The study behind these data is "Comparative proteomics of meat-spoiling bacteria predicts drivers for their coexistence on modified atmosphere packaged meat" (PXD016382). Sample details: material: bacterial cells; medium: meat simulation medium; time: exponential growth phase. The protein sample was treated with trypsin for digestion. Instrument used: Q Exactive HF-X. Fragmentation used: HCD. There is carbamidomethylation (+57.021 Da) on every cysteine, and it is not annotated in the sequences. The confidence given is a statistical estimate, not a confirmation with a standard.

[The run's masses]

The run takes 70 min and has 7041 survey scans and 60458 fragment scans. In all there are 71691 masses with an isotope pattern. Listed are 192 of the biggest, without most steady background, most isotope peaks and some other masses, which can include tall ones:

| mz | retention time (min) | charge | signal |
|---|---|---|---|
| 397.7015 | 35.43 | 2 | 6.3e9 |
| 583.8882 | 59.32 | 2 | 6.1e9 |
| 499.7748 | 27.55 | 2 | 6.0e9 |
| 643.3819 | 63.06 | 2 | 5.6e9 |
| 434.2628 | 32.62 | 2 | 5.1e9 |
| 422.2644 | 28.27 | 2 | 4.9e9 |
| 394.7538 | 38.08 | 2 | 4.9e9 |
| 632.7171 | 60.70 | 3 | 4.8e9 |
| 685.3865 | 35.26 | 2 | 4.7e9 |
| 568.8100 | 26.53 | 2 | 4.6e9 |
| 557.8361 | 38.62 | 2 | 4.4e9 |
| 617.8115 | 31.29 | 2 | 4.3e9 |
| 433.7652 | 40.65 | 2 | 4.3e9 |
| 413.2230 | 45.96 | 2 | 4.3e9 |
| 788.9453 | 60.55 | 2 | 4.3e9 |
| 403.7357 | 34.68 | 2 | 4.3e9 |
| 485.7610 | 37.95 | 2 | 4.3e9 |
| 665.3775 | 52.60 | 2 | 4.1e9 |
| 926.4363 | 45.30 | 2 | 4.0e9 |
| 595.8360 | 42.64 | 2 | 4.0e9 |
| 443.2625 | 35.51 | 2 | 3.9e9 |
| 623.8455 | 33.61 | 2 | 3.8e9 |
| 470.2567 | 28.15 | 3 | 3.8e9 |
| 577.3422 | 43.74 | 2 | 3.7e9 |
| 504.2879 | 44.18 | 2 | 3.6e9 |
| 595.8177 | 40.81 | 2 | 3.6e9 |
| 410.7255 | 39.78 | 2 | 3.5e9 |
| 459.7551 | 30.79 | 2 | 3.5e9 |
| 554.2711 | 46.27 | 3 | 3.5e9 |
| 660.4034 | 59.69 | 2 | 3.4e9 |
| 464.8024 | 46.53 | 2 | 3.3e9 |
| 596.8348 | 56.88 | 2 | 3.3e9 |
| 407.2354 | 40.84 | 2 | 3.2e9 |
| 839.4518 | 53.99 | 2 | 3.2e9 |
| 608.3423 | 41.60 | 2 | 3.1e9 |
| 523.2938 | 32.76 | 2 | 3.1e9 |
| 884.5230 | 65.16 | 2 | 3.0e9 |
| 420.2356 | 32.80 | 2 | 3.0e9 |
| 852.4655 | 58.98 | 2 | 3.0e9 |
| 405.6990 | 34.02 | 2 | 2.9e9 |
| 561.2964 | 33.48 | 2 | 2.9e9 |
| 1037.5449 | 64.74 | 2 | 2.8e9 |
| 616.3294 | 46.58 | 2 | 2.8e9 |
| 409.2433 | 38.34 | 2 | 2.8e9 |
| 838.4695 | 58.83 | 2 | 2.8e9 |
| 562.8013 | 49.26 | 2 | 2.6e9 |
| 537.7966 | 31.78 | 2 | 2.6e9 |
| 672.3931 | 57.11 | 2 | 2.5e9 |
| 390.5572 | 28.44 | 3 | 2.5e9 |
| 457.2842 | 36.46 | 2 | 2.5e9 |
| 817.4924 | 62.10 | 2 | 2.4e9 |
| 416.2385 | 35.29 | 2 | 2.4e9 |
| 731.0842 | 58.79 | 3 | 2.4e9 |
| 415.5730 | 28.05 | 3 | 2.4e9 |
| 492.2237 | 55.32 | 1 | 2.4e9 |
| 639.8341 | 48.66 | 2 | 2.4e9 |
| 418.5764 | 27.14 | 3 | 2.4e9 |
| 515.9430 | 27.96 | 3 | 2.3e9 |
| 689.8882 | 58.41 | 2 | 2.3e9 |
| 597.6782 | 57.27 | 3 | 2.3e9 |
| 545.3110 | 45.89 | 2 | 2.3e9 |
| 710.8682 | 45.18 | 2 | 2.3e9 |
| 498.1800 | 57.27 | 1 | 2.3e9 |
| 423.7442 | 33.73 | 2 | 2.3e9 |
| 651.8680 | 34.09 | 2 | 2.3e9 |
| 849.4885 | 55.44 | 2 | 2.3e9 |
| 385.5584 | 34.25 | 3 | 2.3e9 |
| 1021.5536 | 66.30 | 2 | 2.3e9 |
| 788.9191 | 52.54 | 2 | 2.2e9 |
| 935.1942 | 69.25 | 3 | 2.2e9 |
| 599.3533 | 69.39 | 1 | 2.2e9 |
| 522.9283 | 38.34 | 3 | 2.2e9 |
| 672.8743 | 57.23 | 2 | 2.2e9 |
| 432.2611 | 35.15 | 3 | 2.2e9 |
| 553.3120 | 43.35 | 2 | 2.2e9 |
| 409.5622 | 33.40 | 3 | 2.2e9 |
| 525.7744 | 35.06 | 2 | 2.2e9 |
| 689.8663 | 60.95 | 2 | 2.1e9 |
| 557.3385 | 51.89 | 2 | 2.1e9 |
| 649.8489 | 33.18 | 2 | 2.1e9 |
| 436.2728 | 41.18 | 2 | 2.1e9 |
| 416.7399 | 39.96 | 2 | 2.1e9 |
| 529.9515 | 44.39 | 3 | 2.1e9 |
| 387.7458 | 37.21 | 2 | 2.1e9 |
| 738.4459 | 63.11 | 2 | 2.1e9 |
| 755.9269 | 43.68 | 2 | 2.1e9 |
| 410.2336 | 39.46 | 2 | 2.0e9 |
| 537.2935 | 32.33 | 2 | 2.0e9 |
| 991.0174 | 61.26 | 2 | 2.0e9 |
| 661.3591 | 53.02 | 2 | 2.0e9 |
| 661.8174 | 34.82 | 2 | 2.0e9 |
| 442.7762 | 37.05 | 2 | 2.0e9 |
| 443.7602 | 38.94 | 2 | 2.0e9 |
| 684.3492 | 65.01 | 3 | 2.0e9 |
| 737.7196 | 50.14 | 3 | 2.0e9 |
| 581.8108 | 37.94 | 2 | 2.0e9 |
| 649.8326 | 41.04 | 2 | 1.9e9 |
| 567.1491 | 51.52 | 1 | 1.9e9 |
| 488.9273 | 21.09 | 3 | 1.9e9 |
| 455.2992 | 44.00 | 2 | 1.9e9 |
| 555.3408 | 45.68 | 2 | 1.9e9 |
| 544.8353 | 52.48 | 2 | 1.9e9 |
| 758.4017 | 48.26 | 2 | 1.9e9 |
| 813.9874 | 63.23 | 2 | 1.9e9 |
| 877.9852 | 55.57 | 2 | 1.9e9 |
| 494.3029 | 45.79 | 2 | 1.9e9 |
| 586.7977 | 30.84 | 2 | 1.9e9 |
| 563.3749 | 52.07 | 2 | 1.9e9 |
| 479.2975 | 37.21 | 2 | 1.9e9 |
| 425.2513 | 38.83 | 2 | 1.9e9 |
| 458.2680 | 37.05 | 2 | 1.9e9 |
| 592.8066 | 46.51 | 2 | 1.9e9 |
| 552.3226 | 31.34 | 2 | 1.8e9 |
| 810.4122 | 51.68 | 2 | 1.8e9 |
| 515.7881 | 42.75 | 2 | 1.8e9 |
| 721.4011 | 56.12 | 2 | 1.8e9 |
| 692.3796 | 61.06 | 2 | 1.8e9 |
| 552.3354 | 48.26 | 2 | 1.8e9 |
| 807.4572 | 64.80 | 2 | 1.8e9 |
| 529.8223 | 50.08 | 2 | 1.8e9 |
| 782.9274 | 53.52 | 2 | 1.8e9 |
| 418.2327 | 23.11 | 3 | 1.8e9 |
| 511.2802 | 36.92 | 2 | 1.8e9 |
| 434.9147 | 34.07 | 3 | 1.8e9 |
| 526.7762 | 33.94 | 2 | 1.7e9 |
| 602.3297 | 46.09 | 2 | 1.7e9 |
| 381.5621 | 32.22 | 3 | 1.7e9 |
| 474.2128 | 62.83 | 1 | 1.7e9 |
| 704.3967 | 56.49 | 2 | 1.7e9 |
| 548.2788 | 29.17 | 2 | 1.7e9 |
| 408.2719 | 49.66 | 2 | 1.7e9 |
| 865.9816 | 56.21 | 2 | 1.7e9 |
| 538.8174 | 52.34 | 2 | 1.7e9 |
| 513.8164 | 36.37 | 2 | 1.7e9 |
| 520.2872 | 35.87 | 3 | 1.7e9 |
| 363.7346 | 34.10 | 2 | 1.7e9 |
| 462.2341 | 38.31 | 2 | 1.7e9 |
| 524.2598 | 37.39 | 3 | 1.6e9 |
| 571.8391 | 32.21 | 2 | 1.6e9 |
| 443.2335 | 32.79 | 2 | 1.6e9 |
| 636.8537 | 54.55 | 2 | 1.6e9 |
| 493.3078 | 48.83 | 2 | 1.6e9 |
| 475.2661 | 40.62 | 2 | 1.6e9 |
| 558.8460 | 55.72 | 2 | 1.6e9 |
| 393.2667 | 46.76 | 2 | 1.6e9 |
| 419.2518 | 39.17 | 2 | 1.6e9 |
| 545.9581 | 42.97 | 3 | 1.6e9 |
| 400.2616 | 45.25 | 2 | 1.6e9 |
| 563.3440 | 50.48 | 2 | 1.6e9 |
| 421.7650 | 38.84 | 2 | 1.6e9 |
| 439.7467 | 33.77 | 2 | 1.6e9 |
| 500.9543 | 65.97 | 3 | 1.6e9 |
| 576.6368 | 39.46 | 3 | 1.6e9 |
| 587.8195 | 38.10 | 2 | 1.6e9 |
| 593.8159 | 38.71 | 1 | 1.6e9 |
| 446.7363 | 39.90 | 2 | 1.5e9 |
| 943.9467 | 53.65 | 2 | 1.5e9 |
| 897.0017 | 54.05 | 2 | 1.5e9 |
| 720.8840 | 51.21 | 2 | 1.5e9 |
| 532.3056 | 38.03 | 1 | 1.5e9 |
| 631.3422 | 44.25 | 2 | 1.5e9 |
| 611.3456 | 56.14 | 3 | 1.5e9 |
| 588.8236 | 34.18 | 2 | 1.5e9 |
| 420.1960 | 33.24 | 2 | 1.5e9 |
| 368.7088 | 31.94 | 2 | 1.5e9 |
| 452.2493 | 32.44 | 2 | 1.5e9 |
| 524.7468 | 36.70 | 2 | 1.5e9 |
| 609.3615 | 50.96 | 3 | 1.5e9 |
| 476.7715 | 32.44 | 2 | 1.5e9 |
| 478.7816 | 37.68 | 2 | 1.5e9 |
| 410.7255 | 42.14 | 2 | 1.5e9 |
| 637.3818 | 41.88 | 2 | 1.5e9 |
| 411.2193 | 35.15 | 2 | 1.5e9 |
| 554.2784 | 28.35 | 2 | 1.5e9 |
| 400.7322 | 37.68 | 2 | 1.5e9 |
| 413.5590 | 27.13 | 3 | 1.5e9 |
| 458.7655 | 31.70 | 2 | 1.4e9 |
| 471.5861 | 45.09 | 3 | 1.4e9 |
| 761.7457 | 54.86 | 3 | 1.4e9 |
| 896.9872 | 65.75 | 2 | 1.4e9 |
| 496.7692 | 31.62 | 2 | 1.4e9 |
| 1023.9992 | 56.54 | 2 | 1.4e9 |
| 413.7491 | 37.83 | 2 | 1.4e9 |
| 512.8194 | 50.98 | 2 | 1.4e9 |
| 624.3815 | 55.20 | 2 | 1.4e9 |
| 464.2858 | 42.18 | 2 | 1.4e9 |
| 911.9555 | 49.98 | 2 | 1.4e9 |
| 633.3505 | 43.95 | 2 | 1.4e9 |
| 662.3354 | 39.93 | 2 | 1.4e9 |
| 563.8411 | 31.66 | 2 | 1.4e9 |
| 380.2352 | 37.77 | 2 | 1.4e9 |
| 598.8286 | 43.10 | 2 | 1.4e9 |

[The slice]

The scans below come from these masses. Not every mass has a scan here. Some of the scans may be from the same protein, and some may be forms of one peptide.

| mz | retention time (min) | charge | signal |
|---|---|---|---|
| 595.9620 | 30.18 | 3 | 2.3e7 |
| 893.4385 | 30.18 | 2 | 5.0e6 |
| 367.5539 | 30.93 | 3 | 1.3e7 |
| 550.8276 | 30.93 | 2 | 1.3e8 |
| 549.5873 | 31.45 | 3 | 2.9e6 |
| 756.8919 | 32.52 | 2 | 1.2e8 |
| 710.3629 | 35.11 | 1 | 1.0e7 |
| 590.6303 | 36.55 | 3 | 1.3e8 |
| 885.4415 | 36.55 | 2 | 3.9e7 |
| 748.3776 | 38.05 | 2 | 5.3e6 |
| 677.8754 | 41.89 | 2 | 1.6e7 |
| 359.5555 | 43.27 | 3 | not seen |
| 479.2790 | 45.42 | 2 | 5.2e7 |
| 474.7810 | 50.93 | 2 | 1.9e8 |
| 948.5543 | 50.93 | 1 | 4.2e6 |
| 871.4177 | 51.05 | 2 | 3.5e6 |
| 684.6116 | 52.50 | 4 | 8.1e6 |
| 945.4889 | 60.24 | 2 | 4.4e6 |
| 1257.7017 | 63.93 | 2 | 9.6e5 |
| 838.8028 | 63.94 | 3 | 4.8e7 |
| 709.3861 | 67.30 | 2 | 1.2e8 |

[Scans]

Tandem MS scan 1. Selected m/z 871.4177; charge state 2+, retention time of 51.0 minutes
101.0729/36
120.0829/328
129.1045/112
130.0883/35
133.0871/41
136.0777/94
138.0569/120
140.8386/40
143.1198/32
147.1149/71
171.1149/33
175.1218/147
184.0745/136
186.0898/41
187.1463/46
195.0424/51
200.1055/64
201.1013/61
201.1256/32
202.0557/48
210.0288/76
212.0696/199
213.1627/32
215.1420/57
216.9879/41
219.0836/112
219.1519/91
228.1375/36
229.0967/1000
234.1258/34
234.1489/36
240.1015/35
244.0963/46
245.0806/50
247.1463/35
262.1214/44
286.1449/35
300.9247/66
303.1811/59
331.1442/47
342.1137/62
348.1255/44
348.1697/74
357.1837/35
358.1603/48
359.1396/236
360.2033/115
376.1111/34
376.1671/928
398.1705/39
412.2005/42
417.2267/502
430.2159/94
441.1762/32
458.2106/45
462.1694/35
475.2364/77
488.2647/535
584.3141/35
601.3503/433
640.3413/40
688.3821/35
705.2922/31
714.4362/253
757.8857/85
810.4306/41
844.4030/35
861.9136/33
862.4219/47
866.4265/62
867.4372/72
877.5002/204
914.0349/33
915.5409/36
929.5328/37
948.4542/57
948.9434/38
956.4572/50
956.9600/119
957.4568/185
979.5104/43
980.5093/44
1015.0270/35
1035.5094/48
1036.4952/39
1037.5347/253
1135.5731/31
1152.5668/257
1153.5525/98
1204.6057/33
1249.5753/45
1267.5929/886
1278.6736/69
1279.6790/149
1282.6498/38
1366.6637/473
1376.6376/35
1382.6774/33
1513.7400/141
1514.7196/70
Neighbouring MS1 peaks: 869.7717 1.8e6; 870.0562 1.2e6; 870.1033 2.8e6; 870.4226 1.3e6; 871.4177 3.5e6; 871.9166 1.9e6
Fragment annotation: 175.1218 y1 +R, 303.1811 y2 +Q, 360.2033 y3 +G, 417.2267 y4 +G, 488.2647 y5 +A, 601.3503 y6 +L, 714.4362 y7 +L, 877.5002 y8 +Y, 1037.5347 y9 +C, 1152.5668 y10 +D, 1267.5929 y11 +D, 1366.6637 y12 +V, 1513.7400 y13 +F, 229.0967 b2 +NN, 376.1671 b3 +F, 475.2364 b4 +V, 705.2922 b6 +DD, 1249.5753 y11-18, 212.0696 b2-17, 358.1603 b3-18, 359.1396 b3-17, 458.2106 b4-17, 201.1013 a2, 348.1697 a3, 186.0898 internal-GQ, 219.1519 internal-FV-28, 234.1258 internal-NF-28, 247.1463 internal-FV, 262.1214 internal-NF, 101.0729 imm Q, 120.0829 imm F, 136.0777 imm Y
Top hit: NNFVDDCYLLAGGQR
Confidence: near certain
Protein: Putative 4-oxalocrotonate tautomerase, isomerase activity (BTBSAS_10319, A0A2X0QDZ6)

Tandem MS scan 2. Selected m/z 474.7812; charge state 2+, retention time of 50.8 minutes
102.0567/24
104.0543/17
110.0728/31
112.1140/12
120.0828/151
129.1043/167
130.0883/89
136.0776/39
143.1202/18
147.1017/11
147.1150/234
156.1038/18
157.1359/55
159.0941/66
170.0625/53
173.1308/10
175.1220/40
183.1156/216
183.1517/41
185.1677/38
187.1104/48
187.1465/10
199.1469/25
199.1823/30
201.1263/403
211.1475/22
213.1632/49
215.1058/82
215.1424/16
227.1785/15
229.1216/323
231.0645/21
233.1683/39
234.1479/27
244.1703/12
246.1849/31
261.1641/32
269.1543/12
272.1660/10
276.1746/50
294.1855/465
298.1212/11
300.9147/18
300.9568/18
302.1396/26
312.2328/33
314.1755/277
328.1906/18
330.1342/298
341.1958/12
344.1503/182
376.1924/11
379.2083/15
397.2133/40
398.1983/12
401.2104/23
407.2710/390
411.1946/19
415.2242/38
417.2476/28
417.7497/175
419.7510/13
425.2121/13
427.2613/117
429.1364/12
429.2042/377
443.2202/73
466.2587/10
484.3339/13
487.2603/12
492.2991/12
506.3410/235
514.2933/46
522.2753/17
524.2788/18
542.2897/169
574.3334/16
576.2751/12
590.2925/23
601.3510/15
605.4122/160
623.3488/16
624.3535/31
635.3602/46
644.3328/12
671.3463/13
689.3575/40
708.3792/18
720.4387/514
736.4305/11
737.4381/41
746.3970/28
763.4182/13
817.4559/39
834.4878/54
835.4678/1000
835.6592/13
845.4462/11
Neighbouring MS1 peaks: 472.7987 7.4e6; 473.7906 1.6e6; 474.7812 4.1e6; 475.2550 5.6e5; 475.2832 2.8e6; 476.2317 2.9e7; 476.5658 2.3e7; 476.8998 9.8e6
Fragment annotation: 147.1150 y1 +K, 294.1855 y2 +F, 407.2710 y3 +L, 506.3410 y4 +V, 605.4122 y5 +V, 720.4387 y6 +D, 835.4678 y7 +D, 229.1216 b2 +ID, 344.1503 b3 +D, 443.2202 b4 +V, 542.2897 b5 +V, 129.1043 y1-18, 130.0883 y1-17, 276.1746 y2-18, 817.4559 y7-18, 425.2121 b4-18, 524.2788 b5-18, 201.1263 a2, 415.2242 a4, 514.2933 a5, 185.1677 internal-VL-28, 187.1104 internal-DV-28, 199.1469 internal-VV, 213.1632 internal-VL, 215.1058 internal-DV, 231.0645 internal-DD, 233.1683 internal-LF-28, 261.1641 internal-LF, 312.2328 internal-VVL, 314.1755 internal-DVV, 330.1342 internal-DDV, 427.2613 internal-DVVL, 429.2042 internal-DDVV, 120.0828 imm F
Top hit: IDDVVLFK
Confidence: near certain
Protein: PTS fructose transporter subunit IIC (CNY62_08395, A0A291BZ62)

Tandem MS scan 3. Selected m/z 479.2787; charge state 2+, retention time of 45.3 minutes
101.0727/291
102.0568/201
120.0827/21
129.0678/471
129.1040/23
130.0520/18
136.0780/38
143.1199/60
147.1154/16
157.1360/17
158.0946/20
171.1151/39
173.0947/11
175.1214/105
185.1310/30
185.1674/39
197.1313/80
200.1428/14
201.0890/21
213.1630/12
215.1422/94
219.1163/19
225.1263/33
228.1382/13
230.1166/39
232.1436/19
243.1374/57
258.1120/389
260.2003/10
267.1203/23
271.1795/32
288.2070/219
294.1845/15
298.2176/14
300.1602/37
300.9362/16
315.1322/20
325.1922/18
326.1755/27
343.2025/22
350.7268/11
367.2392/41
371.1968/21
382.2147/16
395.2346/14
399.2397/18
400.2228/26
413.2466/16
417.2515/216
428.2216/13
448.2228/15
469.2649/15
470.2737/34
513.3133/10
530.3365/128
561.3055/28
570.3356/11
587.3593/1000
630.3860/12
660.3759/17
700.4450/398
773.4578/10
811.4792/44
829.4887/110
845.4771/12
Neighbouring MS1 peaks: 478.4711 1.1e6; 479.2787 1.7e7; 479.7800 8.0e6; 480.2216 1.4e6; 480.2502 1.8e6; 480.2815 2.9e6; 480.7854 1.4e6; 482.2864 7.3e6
Fragment annotation: 175.1214 y1 +R, 288.2070 y2 +I, 417.2515 y3 +E, 530.3365 y4 +I, 587.3593 y5 +G, 294.1845 y5^2, 700.4450 y6 +L, 350.7268 y6^2, 829.4887 y7 +E, 129.0678 b2 +GA, 258.1120 b3 +E, 371.1968 b4 +L, 428.2216 b5 +G, 158.0946 y1-17, 271.1795 y2-17, 399.2397 y3-18, 400.2228 y3-17, 513.3133 y4-17, 570.3356 y5-17, 811.4792 y7-18, 101.0727 a2, 230.1166 a3, 343.2025 a4, 470.2737 p-18^2, 143.1199 internal-LG-28, 171.1151 internal-LG, 173.0947 internal-AE-28, 201.0890 internal-AE, 215.1422 internal-EL-28, 225.1263 internal-EL-18, 243.1374 internal-EL, 300.1602 internal-ELG, 413.2466 internal-ELGI, 102.0568 imm E
Top hit: GAELGIEIR
Confidence: near certain
Protein: PTS fructose transporter subunit IIC (CNY62_08395, A0A291BZ62)

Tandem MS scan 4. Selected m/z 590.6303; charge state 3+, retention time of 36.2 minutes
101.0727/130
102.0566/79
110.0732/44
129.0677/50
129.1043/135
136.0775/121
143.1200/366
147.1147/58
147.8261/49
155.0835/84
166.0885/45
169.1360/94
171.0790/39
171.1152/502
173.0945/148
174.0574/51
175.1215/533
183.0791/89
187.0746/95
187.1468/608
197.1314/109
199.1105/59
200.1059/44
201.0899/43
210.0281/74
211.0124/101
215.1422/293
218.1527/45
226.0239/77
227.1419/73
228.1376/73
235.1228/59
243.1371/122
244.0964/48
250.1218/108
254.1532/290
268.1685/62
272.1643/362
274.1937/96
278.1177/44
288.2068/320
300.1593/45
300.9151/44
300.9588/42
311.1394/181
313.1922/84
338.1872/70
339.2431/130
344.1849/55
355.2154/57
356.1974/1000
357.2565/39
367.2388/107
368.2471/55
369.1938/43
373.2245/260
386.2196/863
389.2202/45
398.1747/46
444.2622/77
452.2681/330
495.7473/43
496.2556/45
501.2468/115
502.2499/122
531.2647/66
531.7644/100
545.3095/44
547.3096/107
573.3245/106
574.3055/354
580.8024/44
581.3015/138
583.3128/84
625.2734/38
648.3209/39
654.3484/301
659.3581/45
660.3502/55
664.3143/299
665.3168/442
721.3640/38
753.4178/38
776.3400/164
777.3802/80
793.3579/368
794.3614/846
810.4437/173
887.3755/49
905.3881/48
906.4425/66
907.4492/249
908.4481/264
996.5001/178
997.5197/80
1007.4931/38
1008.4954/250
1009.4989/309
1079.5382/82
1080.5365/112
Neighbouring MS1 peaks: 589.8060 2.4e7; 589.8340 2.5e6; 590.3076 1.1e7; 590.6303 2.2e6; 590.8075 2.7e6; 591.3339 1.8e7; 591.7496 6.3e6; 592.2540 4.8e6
Fragment annotation: 147.1147 y1 +K, 218.1527 y2 +A, 355.2154 y3 +H, 452.2681 y4 +P, 583.3128 y5 +M, 654.3484 y6 +A, 753.4178 y7 +V, 810.4437 y8 +G, 996.5001 y10 +GE, 721.3640 y15^2, 201.0899 b2 +EA, 129.1043 y1-18, 338.1872 y3-17, 183.0791 b2-18, 311.1394 b3-18, 398.1747 b4-18, 102.0566 a1, 173.0945 a2, 101.0727 imm Q, 110.0732 imm H
Top hit: EAQSSTGIGEGVAMPHAK
Confidence: very likely
Protein: PTS fructose transporter subunit IIC (CNY62_08395, A0A291BZ62)
Probably co-isolated: VATIEYDPNR/2 at m/z 589.30, with 171.1152 b2, 175.1215 y1, 272.1643 b3, 386.2196 y3, 501.2468 y4, 664.3143 y5, 793.3579 y6, 906.4425 y7, 1007.4931 y8

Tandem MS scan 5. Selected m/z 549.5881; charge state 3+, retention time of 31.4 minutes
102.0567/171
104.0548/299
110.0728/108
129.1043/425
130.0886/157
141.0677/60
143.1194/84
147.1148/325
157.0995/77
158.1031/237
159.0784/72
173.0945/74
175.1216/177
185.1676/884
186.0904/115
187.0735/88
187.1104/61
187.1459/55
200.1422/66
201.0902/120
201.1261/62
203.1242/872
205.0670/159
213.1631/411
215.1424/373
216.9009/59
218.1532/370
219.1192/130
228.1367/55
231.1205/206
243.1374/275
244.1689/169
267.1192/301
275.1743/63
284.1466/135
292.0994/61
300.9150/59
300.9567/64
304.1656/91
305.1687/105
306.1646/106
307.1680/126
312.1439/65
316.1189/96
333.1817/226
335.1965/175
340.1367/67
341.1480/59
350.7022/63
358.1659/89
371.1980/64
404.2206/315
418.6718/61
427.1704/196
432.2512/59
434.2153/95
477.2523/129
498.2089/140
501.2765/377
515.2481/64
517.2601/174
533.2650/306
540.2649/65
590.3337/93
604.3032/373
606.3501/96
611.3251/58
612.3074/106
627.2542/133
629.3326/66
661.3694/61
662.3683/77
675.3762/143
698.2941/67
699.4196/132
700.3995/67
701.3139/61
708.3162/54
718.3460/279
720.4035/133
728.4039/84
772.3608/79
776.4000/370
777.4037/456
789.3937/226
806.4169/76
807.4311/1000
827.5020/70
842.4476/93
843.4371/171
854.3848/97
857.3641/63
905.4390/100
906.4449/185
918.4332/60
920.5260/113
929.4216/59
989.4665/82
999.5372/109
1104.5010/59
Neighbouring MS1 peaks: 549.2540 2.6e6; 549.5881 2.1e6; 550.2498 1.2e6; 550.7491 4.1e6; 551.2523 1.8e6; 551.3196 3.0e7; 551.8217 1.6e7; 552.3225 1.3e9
Fragment annotation: no assignments
Top hit: not identified

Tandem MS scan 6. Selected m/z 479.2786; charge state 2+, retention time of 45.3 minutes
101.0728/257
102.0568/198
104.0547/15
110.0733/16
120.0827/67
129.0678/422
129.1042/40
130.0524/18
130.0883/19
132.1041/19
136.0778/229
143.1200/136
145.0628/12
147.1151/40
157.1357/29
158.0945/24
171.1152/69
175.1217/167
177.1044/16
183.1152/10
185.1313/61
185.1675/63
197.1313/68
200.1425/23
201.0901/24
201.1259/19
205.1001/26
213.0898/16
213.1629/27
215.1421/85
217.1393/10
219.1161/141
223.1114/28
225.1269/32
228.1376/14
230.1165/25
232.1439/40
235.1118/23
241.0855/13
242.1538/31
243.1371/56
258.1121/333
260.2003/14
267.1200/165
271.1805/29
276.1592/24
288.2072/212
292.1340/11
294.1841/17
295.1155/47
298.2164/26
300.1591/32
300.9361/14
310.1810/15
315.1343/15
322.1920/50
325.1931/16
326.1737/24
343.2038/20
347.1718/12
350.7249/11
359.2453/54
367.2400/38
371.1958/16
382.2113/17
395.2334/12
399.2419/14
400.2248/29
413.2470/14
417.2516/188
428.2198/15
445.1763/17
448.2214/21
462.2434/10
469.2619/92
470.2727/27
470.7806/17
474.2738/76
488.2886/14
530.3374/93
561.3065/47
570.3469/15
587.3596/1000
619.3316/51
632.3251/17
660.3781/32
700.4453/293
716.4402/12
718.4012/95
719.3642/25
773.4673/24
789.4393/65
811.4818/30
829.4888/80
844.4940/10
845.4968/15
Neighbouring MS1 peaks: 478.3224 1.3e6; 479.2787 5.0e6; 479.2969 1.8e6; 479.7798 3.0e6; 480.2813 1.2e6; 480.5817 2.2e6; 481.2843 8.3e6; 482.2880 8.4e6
Same precursor as scan 3 and at about the same time. Recurring here: scan 3's y2, y3, y4, y5, y5^2, y6, y6^2 and y7.
Fragment annotation: 175.1217 y1 +R, 288.2072 y2 +I, 417.2516 y3 +E, 530.3374 y4 +I, 587.3596 y5 +G, 294.1841 y5^2, 700.4453 y6 +L, 350.7249 y6^2, 829.4888 y7 +E, 129.0678 b2 +GA, 258.1121 b3 +E, 371.1958 b4 +L, 428.2198 b5 +G, 158.0945 y1-17, 271.1805 y2-17, 399.2419 y3-18, 400.2248 y3-17, 811.4818 y7-18, 101.0728 a2, 230.1165 a3, 343.2038 a4, 470.2727 p-18^2, 143.1200 internal-LG-28, 171.1152 internal-LG, 201.0901 internal-AE, 215.1421 internal-EL-28, 225.1269 internal-EL-18, 243.1371 internal-EL, 300.1591 internal-ELG, 413.2470 internal-ELGI, 102.0568 imm E
Top hit: GAELGIEIR
Confidence: near certain
Protein: PTS fructose transporter subunit IIC (CNY62_08395, A0A291BZ62)

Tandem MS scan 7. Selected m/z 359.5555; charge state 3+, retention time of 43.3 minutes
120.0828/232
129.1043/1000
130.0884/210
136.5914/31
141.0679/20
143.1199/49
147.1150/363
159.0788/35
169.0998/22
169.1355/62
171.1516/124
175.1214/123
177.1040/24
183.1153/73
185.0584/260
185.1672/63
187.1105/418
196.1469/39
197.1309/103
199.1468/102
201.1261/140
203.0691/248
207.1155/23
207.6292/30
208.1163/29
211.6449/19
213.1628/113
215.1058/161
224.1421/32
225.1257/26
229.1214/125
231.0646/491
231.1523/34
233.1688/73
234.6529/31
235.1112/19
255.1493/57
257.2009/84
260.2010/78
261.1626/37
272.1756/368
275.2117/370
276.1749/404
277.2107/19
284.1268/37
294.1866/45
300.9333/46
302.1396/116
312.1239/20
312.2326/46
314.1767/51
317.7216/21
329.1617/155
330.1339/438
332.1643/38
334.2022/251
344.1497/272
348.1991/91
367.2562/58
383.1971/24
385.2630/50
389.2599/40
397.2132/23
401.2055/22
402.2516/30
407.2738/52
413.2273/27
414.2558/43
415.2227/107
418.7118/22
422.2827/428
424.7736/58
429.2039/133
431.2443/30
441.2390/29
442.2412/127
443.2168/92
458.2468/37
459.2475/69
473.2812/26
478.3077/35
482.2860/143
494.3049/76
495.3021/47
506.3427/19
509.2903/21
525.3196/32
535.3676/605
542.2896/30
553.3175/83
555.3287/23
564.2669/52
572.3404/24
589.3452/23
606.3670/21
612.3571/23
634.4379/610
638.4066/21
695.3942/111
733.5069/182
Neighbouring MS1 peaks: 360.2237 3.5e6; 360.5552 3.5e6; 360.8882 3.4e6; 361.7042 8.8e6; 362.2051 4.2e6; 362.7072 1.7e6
Compared with scan 2, this peptide measures about 128.10 Da heavier. Shared peaks include that scan's b2, b3, b4, b5 and y1. Moved by the same mass: scan 2's y2 to 422.2827 (y3 here), y3 to 535.3676 (y4 here), y4 to 634.4379 (y5 here), y5 to 733.5069 (y6 here).
Fragment annotation: 147.1150 y1 +K, 275.2117 y2 +K, 422.2827 y3 +F, 211.6449 y3^2, 535.3676 y4 +L, 634.4379 y5 +V, 317.7216 y5^2, 733.5069 y6 +V, 367.2562 y6^2, 424.7736 y7^2 +D, 482.2860 y8^2 +D, 229.1214 b2 +ID, 344.1497 b3 +D, 443.2168 b4 +V, 542.2896 b5 +V, 129.1043 y1-18, 130.0884 y1-17, 257.2009 y2-18, 473.2812 y8-18^2, 201.1261 a2, 415.2227 a4, 312.2326 internal-VVL, 314.1767 internal-DVV, 330.1339 internal-DDV, 389.2599 internal-LFK, 429.2039 internal-DDVV, 120.0828 imm F
Top hit: IDDVVLFKK
Confidence: near certain
Protein: PTS fructose transporter subunit IIC (CNY62_08395, A0A291BZ62)

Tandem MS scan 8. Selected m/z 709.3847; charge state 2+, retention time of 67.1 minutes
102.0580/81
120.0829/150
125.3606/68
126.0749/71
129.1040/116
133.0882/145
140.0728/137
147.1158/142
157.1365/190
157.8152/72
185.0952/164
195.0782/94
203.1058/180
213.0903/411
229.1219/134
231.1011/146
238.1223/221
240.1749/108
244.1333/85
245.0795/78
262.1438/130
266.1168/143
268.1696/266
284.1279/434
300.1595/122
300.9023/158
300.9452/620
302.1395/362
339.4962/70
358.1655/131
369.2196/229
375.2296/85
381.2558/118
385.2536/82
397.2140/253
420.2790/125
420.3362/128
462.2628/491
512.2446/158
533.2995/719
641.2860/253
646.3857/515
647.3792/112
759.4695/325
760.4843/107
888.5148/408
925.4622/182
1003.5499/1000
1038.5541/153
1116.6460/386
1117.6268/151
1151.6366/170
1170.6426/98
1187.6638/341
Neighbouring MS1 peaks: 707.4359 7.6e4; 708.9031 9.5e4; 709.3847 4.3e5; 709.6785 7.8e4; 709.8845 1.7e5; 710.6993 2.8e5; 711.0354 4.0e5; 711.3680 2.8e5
Fragment annotation: 147.1158 y1 +K, 262.1438 y2 +D, 375.2296 y3 +L, 462.2628 y4 +S, 533.2995 y5 +A, 646.3857 y6 +I, 759.4695 y7 +L, 888.5148 y8 +E, 1003.5499 y9 +D, 1187.6638 y11 +AL, 231.1011 b2 +ET, 302.1395 b3 +A, 129.1040 y1-18, 244.1333 y2-18, 1170.6426 y11-17, 213.0903 b2-18, 284.1279 b3-18, 397.2140 b4-18, 512.2446 b5-18, 641.2860 b6-18, 102.0580 a1, 203.1058 a2, 229.1219 internal-LD, 245.0795 internal-DE, 300.1595 internal-ALD, 358.1655 internal-LDE, 385.2536 internal-LIAS
Top hit: ETALDELIASLDK
Confidence: near certain
Protein: PTS fructose transporter subunit IIC (CNY62_08395, A0A291BZ62)

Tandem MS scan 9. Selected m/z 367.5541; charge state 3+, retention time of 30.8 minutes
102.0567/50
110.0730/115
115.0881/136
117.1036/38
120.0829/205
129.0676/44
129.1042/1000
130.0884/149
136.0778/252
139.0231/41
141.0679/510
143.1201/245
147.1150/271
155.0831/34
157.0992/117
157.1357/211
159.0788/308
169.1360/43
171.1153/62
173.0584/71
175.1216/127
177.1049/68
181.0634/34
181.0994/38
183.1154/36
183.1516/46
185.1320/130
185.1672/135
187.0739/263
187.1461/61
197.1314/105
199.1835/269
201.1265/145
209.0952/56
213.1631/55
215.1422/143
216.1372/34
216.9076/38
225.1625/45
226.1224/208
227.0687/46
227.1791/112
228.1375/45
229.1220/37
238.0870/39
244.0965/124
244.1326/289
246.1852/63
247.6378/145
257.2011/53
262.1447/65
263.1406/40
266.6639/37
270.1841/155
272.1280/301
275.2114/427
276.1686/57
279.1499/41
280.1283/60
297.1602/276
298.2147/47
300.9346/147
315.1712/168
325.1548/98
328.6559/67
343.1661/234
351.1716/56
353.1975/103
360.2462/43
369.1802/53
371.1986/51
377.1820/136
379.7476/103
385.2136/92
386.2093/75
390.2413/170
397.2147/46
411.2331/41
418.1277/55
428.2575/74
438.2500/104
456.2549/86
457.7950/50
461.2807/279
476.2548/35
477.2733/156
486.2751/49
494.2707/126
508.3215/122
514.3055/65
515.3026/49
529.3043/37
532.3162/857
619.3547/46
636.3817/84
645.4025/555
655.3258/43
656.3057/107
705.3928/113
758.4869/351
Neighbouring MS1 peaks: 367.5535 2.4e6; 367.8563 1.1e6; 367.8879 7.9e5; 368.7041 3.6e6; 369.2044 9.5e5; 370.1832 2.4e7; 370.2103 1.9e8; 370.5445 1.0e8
Fragment annotation: 147.1150 y1 +K, 275.2114 y2 +K, 390.2413 y3 +D, 461.2807 y4 +A, 532.3162 y5 +A, 266.6639 y5^2, 645.4025 y6 +I, 758.4869 y7 +I, 379.7476 y7^2, 457.7950 y9^2 +GV, 515.3026 y10^2 +D, 187.0739 b2 +AD, 244.0965 b3 +G, 343.1661 b4 +V, 456.2549 b5 +I, 129.1042 y1-18, 130.0884 y1-17, 257.2011 y2-18, 514.3055 y5-18, 325.1548 b4-18, 159.0788 a2, 315.1712 a4, 428.2575 a5, 270.1841 internal-GVI, 272.1280 internal-DGV, 298.2147 internal-IIA, 371.1986 internal-IAAD, 385.2136 internal-DGVI, 386.2093 internal-AADK
Top hit: ADGVIIAADKK
Confidence: near certain
Protein: PTS fructose transporter subunit IIC (CNY62_08395, A0A291BZ62)

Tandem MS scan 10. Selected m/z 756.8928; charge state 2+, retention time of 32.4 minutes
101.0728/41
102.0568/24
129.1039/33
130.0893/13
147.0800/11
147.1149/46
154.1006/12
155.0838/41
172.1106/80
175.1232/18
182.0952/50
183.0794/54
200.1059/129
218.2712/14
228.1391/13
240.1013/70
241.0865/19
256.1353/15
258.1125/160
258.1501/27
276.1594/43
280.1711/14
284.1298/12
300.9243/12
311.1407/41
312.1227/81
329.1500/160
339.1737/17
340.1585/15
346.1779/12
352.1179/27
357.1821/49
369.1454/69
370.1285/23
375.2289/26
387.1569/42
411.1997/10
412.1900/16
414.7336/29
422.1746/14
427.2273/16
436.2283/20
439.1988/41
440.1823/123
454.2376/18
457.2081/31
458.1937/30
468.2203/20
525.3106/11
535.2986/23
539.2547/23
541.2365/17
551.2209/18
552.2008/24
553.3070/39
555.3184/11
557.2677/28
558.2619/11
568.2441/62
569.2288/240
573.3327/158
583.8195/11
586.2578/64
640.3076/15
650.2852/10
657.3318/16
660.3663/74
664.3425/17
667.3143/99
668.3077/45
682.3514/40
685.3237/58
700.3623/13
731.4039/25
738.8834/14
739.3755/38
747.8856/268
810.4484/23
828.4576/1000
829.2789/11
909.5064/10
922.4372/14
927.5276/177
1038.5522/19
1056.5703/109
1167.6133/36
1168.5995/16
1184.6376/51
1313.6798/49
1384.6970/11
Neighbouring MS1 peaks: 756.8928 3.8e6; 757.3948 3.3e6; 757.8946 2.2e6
Fragment annotation: 147.1149 y1 +K, 276.1594 y2 +E, 375.2289 y3 +V, 573.3327 y5 +PT, 660.3663 y6 +S, 731.4039 y7 +A, 828.4576 y8 +P, 414.7336 y8^2, 927.5276 y9 +V, 1056.5703 y10 +E, 1184.6376 y11 +Q, 1313.6798 y12 +E, 200.1059 b2 +QA, 329.1500 b3 +E, 457.2081 b4 +Q, 586.2578 b5 +E, 685.3237 b6 +V, 129.1039 y1-18, 130.0893 y1-17, 258.1501 y2-18, 555.3184 y5-18, 810.4484 y8-18, 1038.5522 y10-18, 1167.6133 y11-17, 583.8195 y11-18^2, 182.0952 b2-18, 183.0794 b2-17, 311.1407 b3-18, 312.1227 b3-17, 439.1988 b4-18, 440.1823 b4-17, 568.2441 b5-18, 569.2288 b5-17, 667.3143 b6-18, 922.4372 b9-18, 101.0728 a1, 172.1106 a2, 558.2619 a5, 657.3318 a6, 747.8856 p-18^2, 240.1013 internal-EQ-18, 256.1353 internal-PAS, 258.1125 internal-EQ, 339.1737 internal-QEV-18, 357.1821 internal-QEV, 369.1454 internal-EQE-18, 387.1569 internal-EQE, 427.2273 internal-PTVE, 454.2376 internal-QEVP, 458.1937 internal-AEQE, 553.3070 internal-PASPTV, 102.0568 imm E
Top hit: QAEQEVPASPTVEK
Confidence: near certain
Protein: PTS fructose transporter subunit IIC (CNY62_08395, A0A291BZ62)

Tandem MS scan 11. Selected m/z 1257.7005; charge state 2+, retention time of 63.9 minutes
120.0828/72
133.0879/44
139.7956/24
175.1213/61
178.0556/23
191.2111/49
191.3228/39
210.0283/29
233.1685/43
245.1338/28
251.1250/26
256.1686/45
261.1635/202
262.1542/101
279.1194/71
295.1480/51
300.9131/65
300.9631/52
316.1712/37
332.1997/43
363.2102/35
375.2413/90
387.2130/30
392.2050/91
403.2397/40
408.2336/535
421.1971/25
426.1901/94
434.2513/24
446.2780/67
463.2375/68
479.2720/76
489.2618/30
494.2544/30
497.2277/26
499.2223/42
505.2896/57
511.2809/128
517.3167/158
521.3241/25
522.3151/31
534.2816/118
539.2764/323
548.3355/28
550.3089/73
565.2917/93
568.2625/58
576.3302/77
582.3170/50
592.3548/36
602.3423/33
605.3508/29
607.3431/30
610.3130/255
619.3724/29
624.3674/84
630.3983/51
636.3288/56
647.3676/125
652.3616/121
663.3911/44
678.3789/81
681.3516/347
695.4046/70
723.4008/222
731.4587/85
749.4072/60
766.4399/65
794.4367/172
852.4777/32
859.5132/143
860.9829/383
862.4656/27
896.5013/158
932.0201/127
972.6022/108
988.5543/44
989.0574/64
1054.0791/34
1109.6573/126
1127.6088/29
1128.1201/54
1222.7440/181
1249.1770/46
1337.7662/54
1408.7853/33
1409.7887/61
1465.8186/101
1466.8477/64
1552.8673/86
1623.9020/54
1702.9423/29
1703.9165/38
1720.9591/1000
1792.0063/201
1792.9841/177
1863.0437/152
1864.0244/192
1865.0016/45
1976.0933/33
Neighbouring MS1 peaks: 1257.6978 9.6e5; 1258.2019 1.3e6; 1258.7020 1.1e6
Fragment annotation: 175.1213 y1 +R, 262.1542 y2 +S, 375.2413 y3 +L, 446.2780 y4 +A, 517.3167 y5 +A, 630.3983 y6 +I, 859.5132 y8 +QT, 972.6022 y9 +L, 1109.6573 y10 +H, 1222.7440 y11 +L, 1337.7662 y12 +D, 1465.8186 y14 +GA, 1552.8673 y15 +S, 1623.9020 y16 +A, 1720.9591 y17 +P, 860.9829 y17^2, 1792.0063 y18 +A, 896.5013 y18^2, 1863.0437 y19 +A, 932.0201 y19^2, 988.5543 y20^2 +I, 1054.0791 y21^2 +M, 261.1635 b2 +LF, 408.2336 b3 +F, 539.2764 b4 +M, 652.3616 b5 +I, 723.4008 b6 +A, 794.4367 b7 +A, 1702.9423 y17-18, 1703.9165 y17-17, 233.1685 a2, 511.2809 a4, 624.3674 a5, 695.4046 a6, 766.4399 a7, 1249.1770 p-17^2, 245.1338 internal-MI, 251.1250 internal-FM-28, 256.1686 internal-IAA, 279.1194 internal-FM, 295.1480 internal-FF, 316.1712 internal-MIA, 387.2130 internal-MIAA, 392.2050 internal-FMI, 426.1901 internal-FFM, 499.2223 internal-PASGAD, 120.0828 imm F, 989.0574 y20^2+i
Top hit: LFFMIAAPASGADLHLQTIAALSR
Confidence: near certain
Protein: PTS fructose transporter subunit IIC (CNY62_08395, A0A291BZ62)

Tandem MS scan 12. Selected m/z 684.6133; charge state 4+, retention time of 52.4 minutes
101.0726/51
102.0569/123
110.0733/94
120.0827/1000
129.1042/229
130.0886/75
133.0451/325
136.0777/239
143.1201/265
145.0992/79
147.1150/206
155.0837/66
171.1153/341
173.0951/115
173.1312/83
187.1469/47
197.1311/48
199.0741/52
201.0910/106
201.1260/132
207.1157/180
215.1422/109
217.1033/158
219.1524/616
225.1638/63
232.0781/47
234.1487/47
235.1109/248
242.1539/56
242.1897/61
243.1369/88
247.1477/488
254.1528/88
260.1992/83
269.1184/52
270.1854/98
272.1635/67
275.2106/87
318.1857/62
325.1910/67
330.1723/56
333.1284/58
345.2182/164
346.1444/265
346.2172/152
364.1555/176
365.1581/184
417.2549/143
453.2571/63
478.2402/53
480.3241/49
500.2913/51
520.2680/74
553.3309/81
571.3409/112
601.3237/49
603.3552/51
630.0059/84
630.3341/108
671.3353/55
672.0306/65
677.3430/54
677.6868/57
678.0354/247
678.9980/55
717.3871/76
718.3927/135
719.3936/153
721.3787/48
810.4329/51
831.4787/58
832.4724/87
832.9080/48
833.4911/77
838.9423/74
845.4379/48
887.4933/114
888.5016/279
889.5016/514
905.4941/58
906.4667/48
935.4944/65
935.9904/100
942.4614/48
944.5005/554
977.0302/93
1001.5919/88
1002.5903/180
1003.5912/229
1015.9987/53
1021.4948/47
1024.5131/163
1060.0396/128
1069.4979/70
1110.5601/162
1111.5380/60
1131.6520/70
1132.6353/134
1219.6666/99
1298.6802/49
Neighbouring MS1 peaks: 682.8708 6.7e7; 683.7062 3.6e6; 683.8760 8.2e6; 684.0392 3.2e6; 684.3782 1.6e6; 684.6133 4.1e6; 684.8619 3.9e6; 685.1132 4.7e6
Fragment annotation: 147.1150 y1 +K, 275.2106 y2 +K, 1298.6802 y11, 810.4329 y14^2 +IAH, 838.9423 y15^2 +G, 944.5005 y17^2 +PN, 630.0059 y17^3, 1024.5131 y18^2 +C, 1060.0396 y19^2 +A, 1110.5601 y20^2 +T, 247.1477 b2 +FV, 346.2172 b3 +V, 417.2549 b4 +A, 129.1042 y1-18, 130.0886 y1-17, 935.4944 y17-18^2, 935.9904 y17-17^2, 1015.9987 y18-17^2, 219.1524 a2, 242.1539 internal-GIA, 254.1528 internal-AVT-18, 270.1854 internal-VVA, 272.1635 internal-AVT, 333.1284 internal-TAC, 102.0569 imm E, 110.0733 imm H, 120.0827 imm F, 133.0451 imm C(cam), 136.0777 imm Y
Top hit: FVVAVTACPNGIAHTYMSEDALLKK
Confidence: near certain
Protein: PTS fructose transporter subunit IIC (CNY62_08395, A0A291BZ62)

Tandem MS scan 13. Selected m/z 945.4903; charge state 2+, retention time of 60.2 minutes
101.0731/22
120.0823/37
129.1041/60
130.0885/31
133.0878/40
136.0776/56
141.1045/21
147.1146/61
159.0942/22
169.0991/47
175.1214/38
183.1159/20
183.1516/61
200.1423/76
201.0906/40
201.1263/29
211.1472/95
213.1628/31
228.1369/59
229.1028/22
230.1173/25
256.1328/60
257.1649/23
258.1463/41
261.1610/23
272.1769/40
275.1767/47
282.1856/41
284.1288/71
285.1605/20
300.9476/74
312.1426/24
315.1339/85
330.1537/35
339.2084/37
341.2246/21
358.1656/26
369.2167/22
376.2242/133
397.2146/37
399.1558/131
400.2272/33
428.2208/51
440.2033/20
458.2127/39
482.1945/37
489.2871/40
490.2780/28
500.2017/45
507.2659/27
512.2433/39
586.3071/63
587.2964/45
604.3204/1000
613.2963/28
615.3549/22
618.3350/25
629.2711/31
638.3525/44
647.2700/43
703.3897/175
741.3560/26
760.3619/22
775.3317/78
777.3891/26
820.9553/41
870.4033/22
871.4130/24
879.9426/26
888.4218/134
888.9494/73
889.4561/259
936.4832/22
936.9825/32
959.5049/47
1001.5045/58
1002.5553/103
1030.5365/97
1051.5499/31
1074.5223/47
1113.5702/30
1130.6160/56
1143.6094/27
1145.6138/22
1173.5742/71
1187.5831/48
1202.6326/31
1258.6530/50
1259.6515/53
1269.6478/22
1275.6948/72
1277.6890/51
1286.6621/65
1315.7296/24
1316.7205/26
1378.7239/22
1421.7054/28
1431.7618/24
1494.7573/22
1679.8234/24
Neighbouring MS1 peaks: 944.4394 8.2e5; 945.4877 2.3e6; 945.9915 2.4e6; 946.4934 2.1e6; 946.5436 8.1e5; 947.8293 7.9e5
Fragment annotation: 147.1146 y1 +K, 275.1767 y2 +Q, 376.2242 y3 +T, 507.2659 y4 +M, 604.3204 y5 +P, 703.3897 y6 +V, 1002.5553 y8 +LW, 1130.6160 y9 +Q, 1277.6890 y10 +F, 1378.7239 y11 +T, 1679.8234 y14 +ADD, 888.9494 y15^2 +P, 211.1472 b2 +IP, 282.1856 b3 +A, 397.2146 b4 +D, 512.2433 b5 +D, 613.2963 b6 +T, 760.3619 b7 +F, 888.4218 b8 +Q, 1001.5045 b9 +L, 1187.5831 b10 +W, 1286.6621 b11 +V, 129.1041 y1-18, 130.0885 y1-17, 257.1649 y2-18, 258.1463 y2-17, 586.3071 y5-18, 587.2964 y5-17, 879.9426 y15-18^2, 870.4033 b8-18, 1269.6478 b11-17, 183.1516 a2, 369.2167 a4, 936.4832 p-18^2, 936.9825 p-17^2, 141.1045 internal-PA-28, 169.0991 internal-PA, 229.1028 internal-PM, 230.1173 internal-TQ, 284.1288 internal-PAD, 312.1426 internal-PMT-18, 330.1537 internal-PMT, 399.1558 internal-PADD, 458.2127 internal-PMTQ, 500.2017 internal-PADDT, 101.0731 imm Q, 120.0823 imm F, 159.0942 imm W, 871.4130 b8-18+i
Top hit: IPADDTFQLWVPMTQK
Confidence: near certain
Protein: Putative 4-oxalocrotonate tautomerase, isomerase activity (BTBSAS_10319, A0A2X0QDZ6)

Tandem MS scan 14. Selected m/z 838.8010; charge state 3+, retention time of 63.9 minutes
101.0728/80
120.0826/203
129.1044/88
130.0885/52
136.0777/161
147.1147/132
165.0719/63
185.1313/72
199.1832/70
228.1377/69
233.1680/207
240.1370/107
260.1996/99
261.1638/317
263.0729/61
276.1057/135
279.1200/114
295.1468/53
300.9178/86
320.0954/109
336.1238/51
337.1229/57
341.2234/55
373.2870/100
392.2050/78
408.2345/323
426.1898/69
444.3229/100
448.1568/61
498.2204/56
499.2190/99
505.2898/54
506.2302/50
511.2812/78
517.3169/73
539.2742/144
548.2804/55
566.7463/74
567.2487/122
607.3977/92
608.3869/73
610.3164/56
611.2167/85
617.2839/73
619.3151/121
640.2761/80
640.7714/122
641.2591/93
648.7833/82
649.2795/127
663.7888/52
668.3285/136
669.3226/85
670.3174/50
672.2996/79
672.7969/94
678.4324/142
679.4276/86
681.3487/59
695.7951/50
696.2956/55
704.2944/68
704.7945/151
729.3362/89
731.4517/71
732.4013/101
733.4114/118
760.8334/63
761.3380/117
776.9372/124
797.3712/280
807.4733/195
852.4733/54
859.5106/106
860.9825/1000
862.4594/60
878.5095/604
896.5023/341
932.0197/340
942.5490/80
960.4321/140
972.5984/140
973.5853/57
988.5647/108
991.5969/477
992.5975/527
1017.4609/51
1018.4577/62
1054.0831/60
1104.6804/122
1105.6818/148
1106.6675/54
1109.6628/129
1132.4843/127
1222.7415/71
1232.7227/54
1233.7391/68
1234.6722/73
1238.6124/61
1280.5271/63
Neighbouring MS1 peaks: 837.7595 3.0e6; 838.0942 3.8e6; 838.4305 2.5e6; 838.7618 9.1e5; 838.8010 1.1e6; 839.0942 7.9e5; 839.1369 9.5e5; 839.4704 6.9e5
Same neutral mass as scan 11, in a different charge state and at about the same time. Shared peaks include that scan's y9, y10, y11, y17^2, y18^2, y19^2, y20^2 and y21^2.
Fragment annotation: 517.3169 y5, 731.4517 y7 +TI, 859.5106 y8 +Q, 972.5984 y9 +L, 1109.6628 y10 +H, 1222.7415 y11 +L, 776.9372 y15^2, 860.9825 y17^2 +PA, 896.5023 y18^2 +A, 932.0197 y19^2 +A, 988.5647 y20^2 +I, 1054.0831 y21^2 +M, 261.1638 b2 +LF, 408.2345 b3 +F, 539.2742 b4 +M, 852.4733 y17-17^2, 233.1680 a2, 511.2812 a4, 240.1370 internal-AAP, 392.2050 internal-FMI, 426.1898 internal-FFM, 499.2190 internal-PASGAD, 101.0728 imm Q, 120.0826 imm F
Top hit: LFFMIAAPASGADLHLQTIAALSR
Confidence: near certain
Protein: PTS fructose transporter subunit IIC (CNY62_08395, A0A291BZ62)
Probably co-isolated: M(ox)VHNGIEYGDM(ox)QLIAEAYALLK/3 at m/z 837.76, with 147.1147 y1, 260.1996 y2, 373.2870 y3, 444.3229 y4, 498.2204 b4, 668.3285 b6, 678.4324 y6, 797.3712 b7, 807.4733 y7, 878.5095 y8, 960.4321 b8, 991.5969 y9, 1017.4609 b9, 1104.6804 y10, 1132.4843 b10

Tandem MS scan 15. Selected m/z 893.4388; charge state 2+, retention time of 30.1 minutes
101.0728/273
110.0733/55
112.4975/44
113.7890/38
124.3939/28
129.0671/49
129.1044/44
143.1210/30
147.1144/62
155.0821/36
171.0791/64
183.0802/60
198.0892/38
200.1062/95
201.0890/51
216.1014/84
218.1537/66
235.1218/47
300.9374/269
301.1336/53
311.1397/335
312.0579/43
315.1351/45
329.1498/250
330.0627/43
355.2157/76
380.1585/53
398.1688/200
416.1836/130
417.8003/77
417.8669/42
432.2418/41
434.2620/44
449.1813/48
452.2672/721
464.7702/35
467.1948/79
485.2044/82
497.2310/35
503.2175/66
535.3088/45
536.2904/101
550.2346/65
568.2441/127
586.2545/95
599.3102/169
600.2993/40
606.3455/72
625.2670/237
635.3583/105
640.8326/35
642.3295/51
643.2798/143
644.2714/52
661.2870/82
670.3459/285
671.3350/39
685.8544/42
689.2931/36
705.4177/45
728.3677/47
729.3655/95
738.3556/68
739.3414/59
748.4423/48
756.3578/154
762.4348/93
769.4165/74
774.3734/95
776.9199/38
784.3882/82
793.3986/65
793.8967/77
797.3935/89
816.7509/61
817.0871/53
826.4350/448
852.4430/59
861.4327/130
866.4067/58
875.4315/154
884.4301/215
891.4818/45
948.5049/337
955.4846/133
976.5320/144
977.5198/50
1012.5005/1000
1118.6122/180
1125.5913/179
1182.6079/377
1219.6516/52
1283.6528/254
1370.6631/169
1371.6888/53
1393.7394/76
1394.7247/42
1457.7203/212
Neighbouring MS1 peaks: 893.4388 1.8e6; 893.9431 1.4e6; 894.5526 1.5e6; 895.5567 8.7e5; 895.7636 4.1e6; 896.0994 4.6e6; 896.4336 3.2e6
Compared with scan 4, this peptide measures about 15.99 Da heavier. Recurring here: that scan's b2, y1, y2, y3 and y4. Moved by the same mass: that scan's y5 to 599.3102, y6 to 670.3459, y7 to 769.4165, y8 to 826.4350, y10 to 1012.5005.
Fragment annotation: 147.1144 y1 +K, 218.1537 y2 +A, 355.2157 y3 +H, 452.2672 y4 +P, 599.3102 y5 +M(ox), 670.3459 y6 +A, 769.4165 y7 +V, 826.4350 y8 +G, 955.4846 y9 +E, 1012.5005 y10 +G, 1125.5913 y11 +I, 1182.6079 y12 +G, 1283.6528 y13 +T, 642.3295 y13^2, 685.8544 y14^2 +S, 1457.7203 y15 +S, 729.3655 y15^2, 793.3986 y16^2 +Q, 201.0890 b2 +EA, 329.1498 b3 +Q, 416.1836 b4 +S, 503.2175 b5 +S, 661.2870 b7 +TG, 774.3734 b8 +I, 129.1044 y1-18, 535.3088 y5-64, 606.3455 y6-64, 705.4177 y7-64, 762.4348 y8-64, 891.4818 y9-64, 948.5049 y10-64, 1118.6122 y12-64, 1219.6516 y13-64, 784.3882 y16-18^2, 183.0802 b2-18, 311.1397 b3-18, 398.1688 b4-18, 485.2044 b5-18, 586.2545 b6-18, 643.2798 b7-18, 644.2714 b7-17, 756.3578 b8-18, 861.4327 p-64^2, 884.4301 p-18^2, 198.0892 internal-QS-18, 200.1062 internal-AQ, 216.1014 internal-QS, 235.1218 internal-PH, 101.0728 imm Q, 110.0733 imm H, 793.8967 y16^2+i
Top hit: EAQSSTGIGEGVAM(ox)PHAK
Confidence: near certain
Protein: PTS fructose transporter subunit IIC (CNY62_08395, A0A291BZ62)

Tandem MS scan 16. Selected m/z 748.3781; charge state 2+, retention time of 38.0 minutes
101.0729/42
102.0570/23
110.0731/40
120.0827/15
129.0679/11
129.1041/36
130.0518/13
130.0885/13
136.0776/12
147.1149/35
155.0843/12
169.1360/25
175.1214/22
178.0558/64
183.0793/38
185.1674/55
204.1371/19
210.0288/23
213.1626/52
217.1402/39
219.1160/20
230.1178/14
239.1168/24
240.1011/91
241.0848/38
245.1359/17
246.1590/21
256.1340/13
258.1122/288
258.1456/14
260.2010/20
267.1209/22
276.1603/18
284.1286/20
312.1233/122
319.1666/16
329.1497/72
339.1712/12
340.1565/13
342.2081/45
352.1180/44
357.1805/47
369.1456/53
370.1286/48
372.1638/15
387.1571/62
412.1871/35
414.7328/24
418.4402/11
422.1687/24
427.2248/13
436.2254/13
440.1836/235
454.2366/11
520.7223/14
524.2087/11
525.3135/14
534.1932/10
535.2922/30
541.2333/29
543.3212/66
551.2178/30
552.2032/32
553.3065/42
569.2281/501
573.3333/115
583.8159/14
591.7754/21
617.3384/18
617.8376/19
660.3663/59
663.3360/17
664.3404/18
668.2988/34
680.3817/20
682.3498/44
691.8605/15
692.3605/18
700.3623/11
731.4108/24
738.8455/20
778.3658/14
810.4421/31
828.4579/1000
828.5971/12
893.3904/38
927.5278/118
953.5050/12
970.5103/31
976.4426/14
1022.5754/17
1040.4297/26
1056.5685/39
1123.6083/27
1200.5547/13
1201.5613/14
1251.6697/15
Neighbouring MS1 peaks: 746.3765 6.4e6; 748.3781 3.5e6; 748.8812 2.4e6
Relative to scan 10, the neutral mass is about 17.03 Da lighter. Recurring here: that scan's y2, y5, y6, y7, y8, y8^2, y9 and y10. Shifted by that mass: that scan's b2 to 183.0793, b3 to 312.1233, b4 to 440.1836, b5 to 569.2281, b6 to 668.2988.
Fragment annotation: 147.1149 y1 +K, 276.1603 y2 +E, 573.3333 y5 +PTV, 660.3663 y6 +S, 731.4108 y7 +A, 828.4579 y8 +P, 414.7328 y8^2, 927.5278 y9 +V, 1056.5685 y10 +E, 183.0793 b2 +(pyro)-QA, 312.1233 b3 +E, 440.1836 b4 +Q, 569.2281 b5 +E, 668.2988 b6 +V, 129.1041 y1-18, 130.0885 y1-17, 258.1456 y2-18, 810.4421 y8-18, 583.8159 y11-18^2, 422.1687 b4-18, 551.2178 b5-18, 552.2032 b5-17, 155.0843 a2, 284.1286 a3, 412.1871 a4, 541.2333 a5, 230.1178 internal-EQ-28, 240.1011 internal-EQ-18, 256.1340 internal-PAS, 258.1122 internal-EQ, 329.1497 internal-AEQ, 339.1712 internal-QEV-18, 357.1805 internal-QEV, 369.1456 internal-EQE-18, 387.1571 internal-EQE, 427.2248 internal-PTVE, 454.2366 internal-QEVP, 553.3065 internal-PASPTV, 101.0729 imm Q, 102.0570 imm E
Top hit: (pyro)-QAEQEVPASPTVEK
Confidence: near certain
Protein: PTS fructose transporter subunit IIC (CNY62_08395, A0A291BZ62)

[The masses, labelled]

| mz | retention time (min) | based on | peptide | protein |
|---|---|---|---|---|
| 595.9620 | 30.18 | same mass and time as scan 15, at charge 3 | EAQSSTGIGEGVAM(ox)PHAK | PTS fructose transporter subunit IIC (A0A291BZ62) |
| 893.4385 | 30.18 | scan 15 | EAQSSTGIGEGVAM(ox)PHAK | PTS fructose transporter subunit IIC (A0A291BZ62) |
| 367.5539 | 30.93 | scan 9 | ADGVIIAADKK | PTS fructose transporter subunit IIC (A0A291BZ62) |
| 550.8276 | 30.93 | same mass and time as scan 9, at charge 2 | ADGVIIAADKK | PTS fructose transporter subunit IIC (A0A291BZ62) |
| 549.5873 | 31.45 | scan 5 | unassigned | - |
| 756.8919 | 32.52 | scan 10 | QAEQEVPASPTVEK | PTS fructose transporter subunit IIC (A0A291BZ62) |
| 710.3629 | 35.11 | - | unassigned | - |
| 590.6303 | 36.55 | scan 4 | EAQSSTGIGEGVAMPHAK | PTS fructose transporter subunit IIC (A0A291BZ62) |
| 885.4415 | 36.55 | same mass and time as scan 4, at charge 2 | EAQSSTGIGEGVAMPHAK | PTS fructose transporter subunit IIC (A0A291BZ62) |
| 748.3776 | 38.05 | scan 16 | (pyro)-QAEQEVPASPTVEK | PTS fructose transporter subunit IIC (A0A291BZ62) |
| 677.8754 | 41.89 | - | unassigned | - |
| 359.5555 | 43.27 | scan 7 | IDDVVLFKK | PTS fructose transporter subunit IIC (A0A291BZ62) |
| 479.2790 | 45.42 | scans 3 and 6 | GAELGIEIR | PTS fructose transporter subunit IIC (A0A291BZ62) |
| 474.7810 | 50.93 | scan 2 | IDDVVLFK | PTS fructose transporter subunit IIC (A0A291BZ62) |
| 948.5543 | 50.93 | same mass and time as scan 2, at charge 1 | IDDVVLFK | PTS fructose transporter subunit IIC (A0A291BZ62) |
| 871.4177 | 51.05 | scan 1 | NNFVDDCYLLAGGQR | Putative 4-oxalocrotonate tautomerase, isomerase activity (A0A2X0QDZ6) |
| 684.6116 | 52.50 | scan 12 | FVVAVTACPNGIAHTYMSEDALLKK | PTS fructose transporter subunit IIC (A0A291BZ62) |
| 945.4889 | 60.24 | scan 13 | IPADDTFQLWVPMTQK | Putative 4-oxalocrotonate tautomerase, isomerase activity (A0A2X0QDZ6) |
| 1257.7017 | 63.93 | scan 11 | LFFMIAAPASGADLHLQTIAALSR | PTS fructose transporter subunit IIC (A0A291BZ62) |
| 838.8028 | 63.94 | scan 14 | LFFMIAAPASGADLHLQTIAALSR | PTS fructose transporter subunit IIC (A0A291BZ62) |
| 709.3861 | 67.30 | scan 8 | ETALDELIASLDK | PTS fructose transporter subunit IIC (A0A291BZ62) |

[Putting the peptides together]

- Scans 1 and 13: 2 peptides of Putative 4-oxalocrotonate tautomerase, isomerase activity (BTBSAS_10319, A0A2X0QDZ6). These scans cover residues 34-64 of its 130 residues.
- Scans 2, 3, 4, 6, 7, 8, 9, 10, 11, 12, 14, 15 and 16: 9 peptides of PTS fructose transporter subunit IIC (CNY62_08395, A0A291BZ62). These scans cover residues 22-34, 38-46, 52-69, 99-122, 150-163, 169-202 and 223-233 of its 628 residues.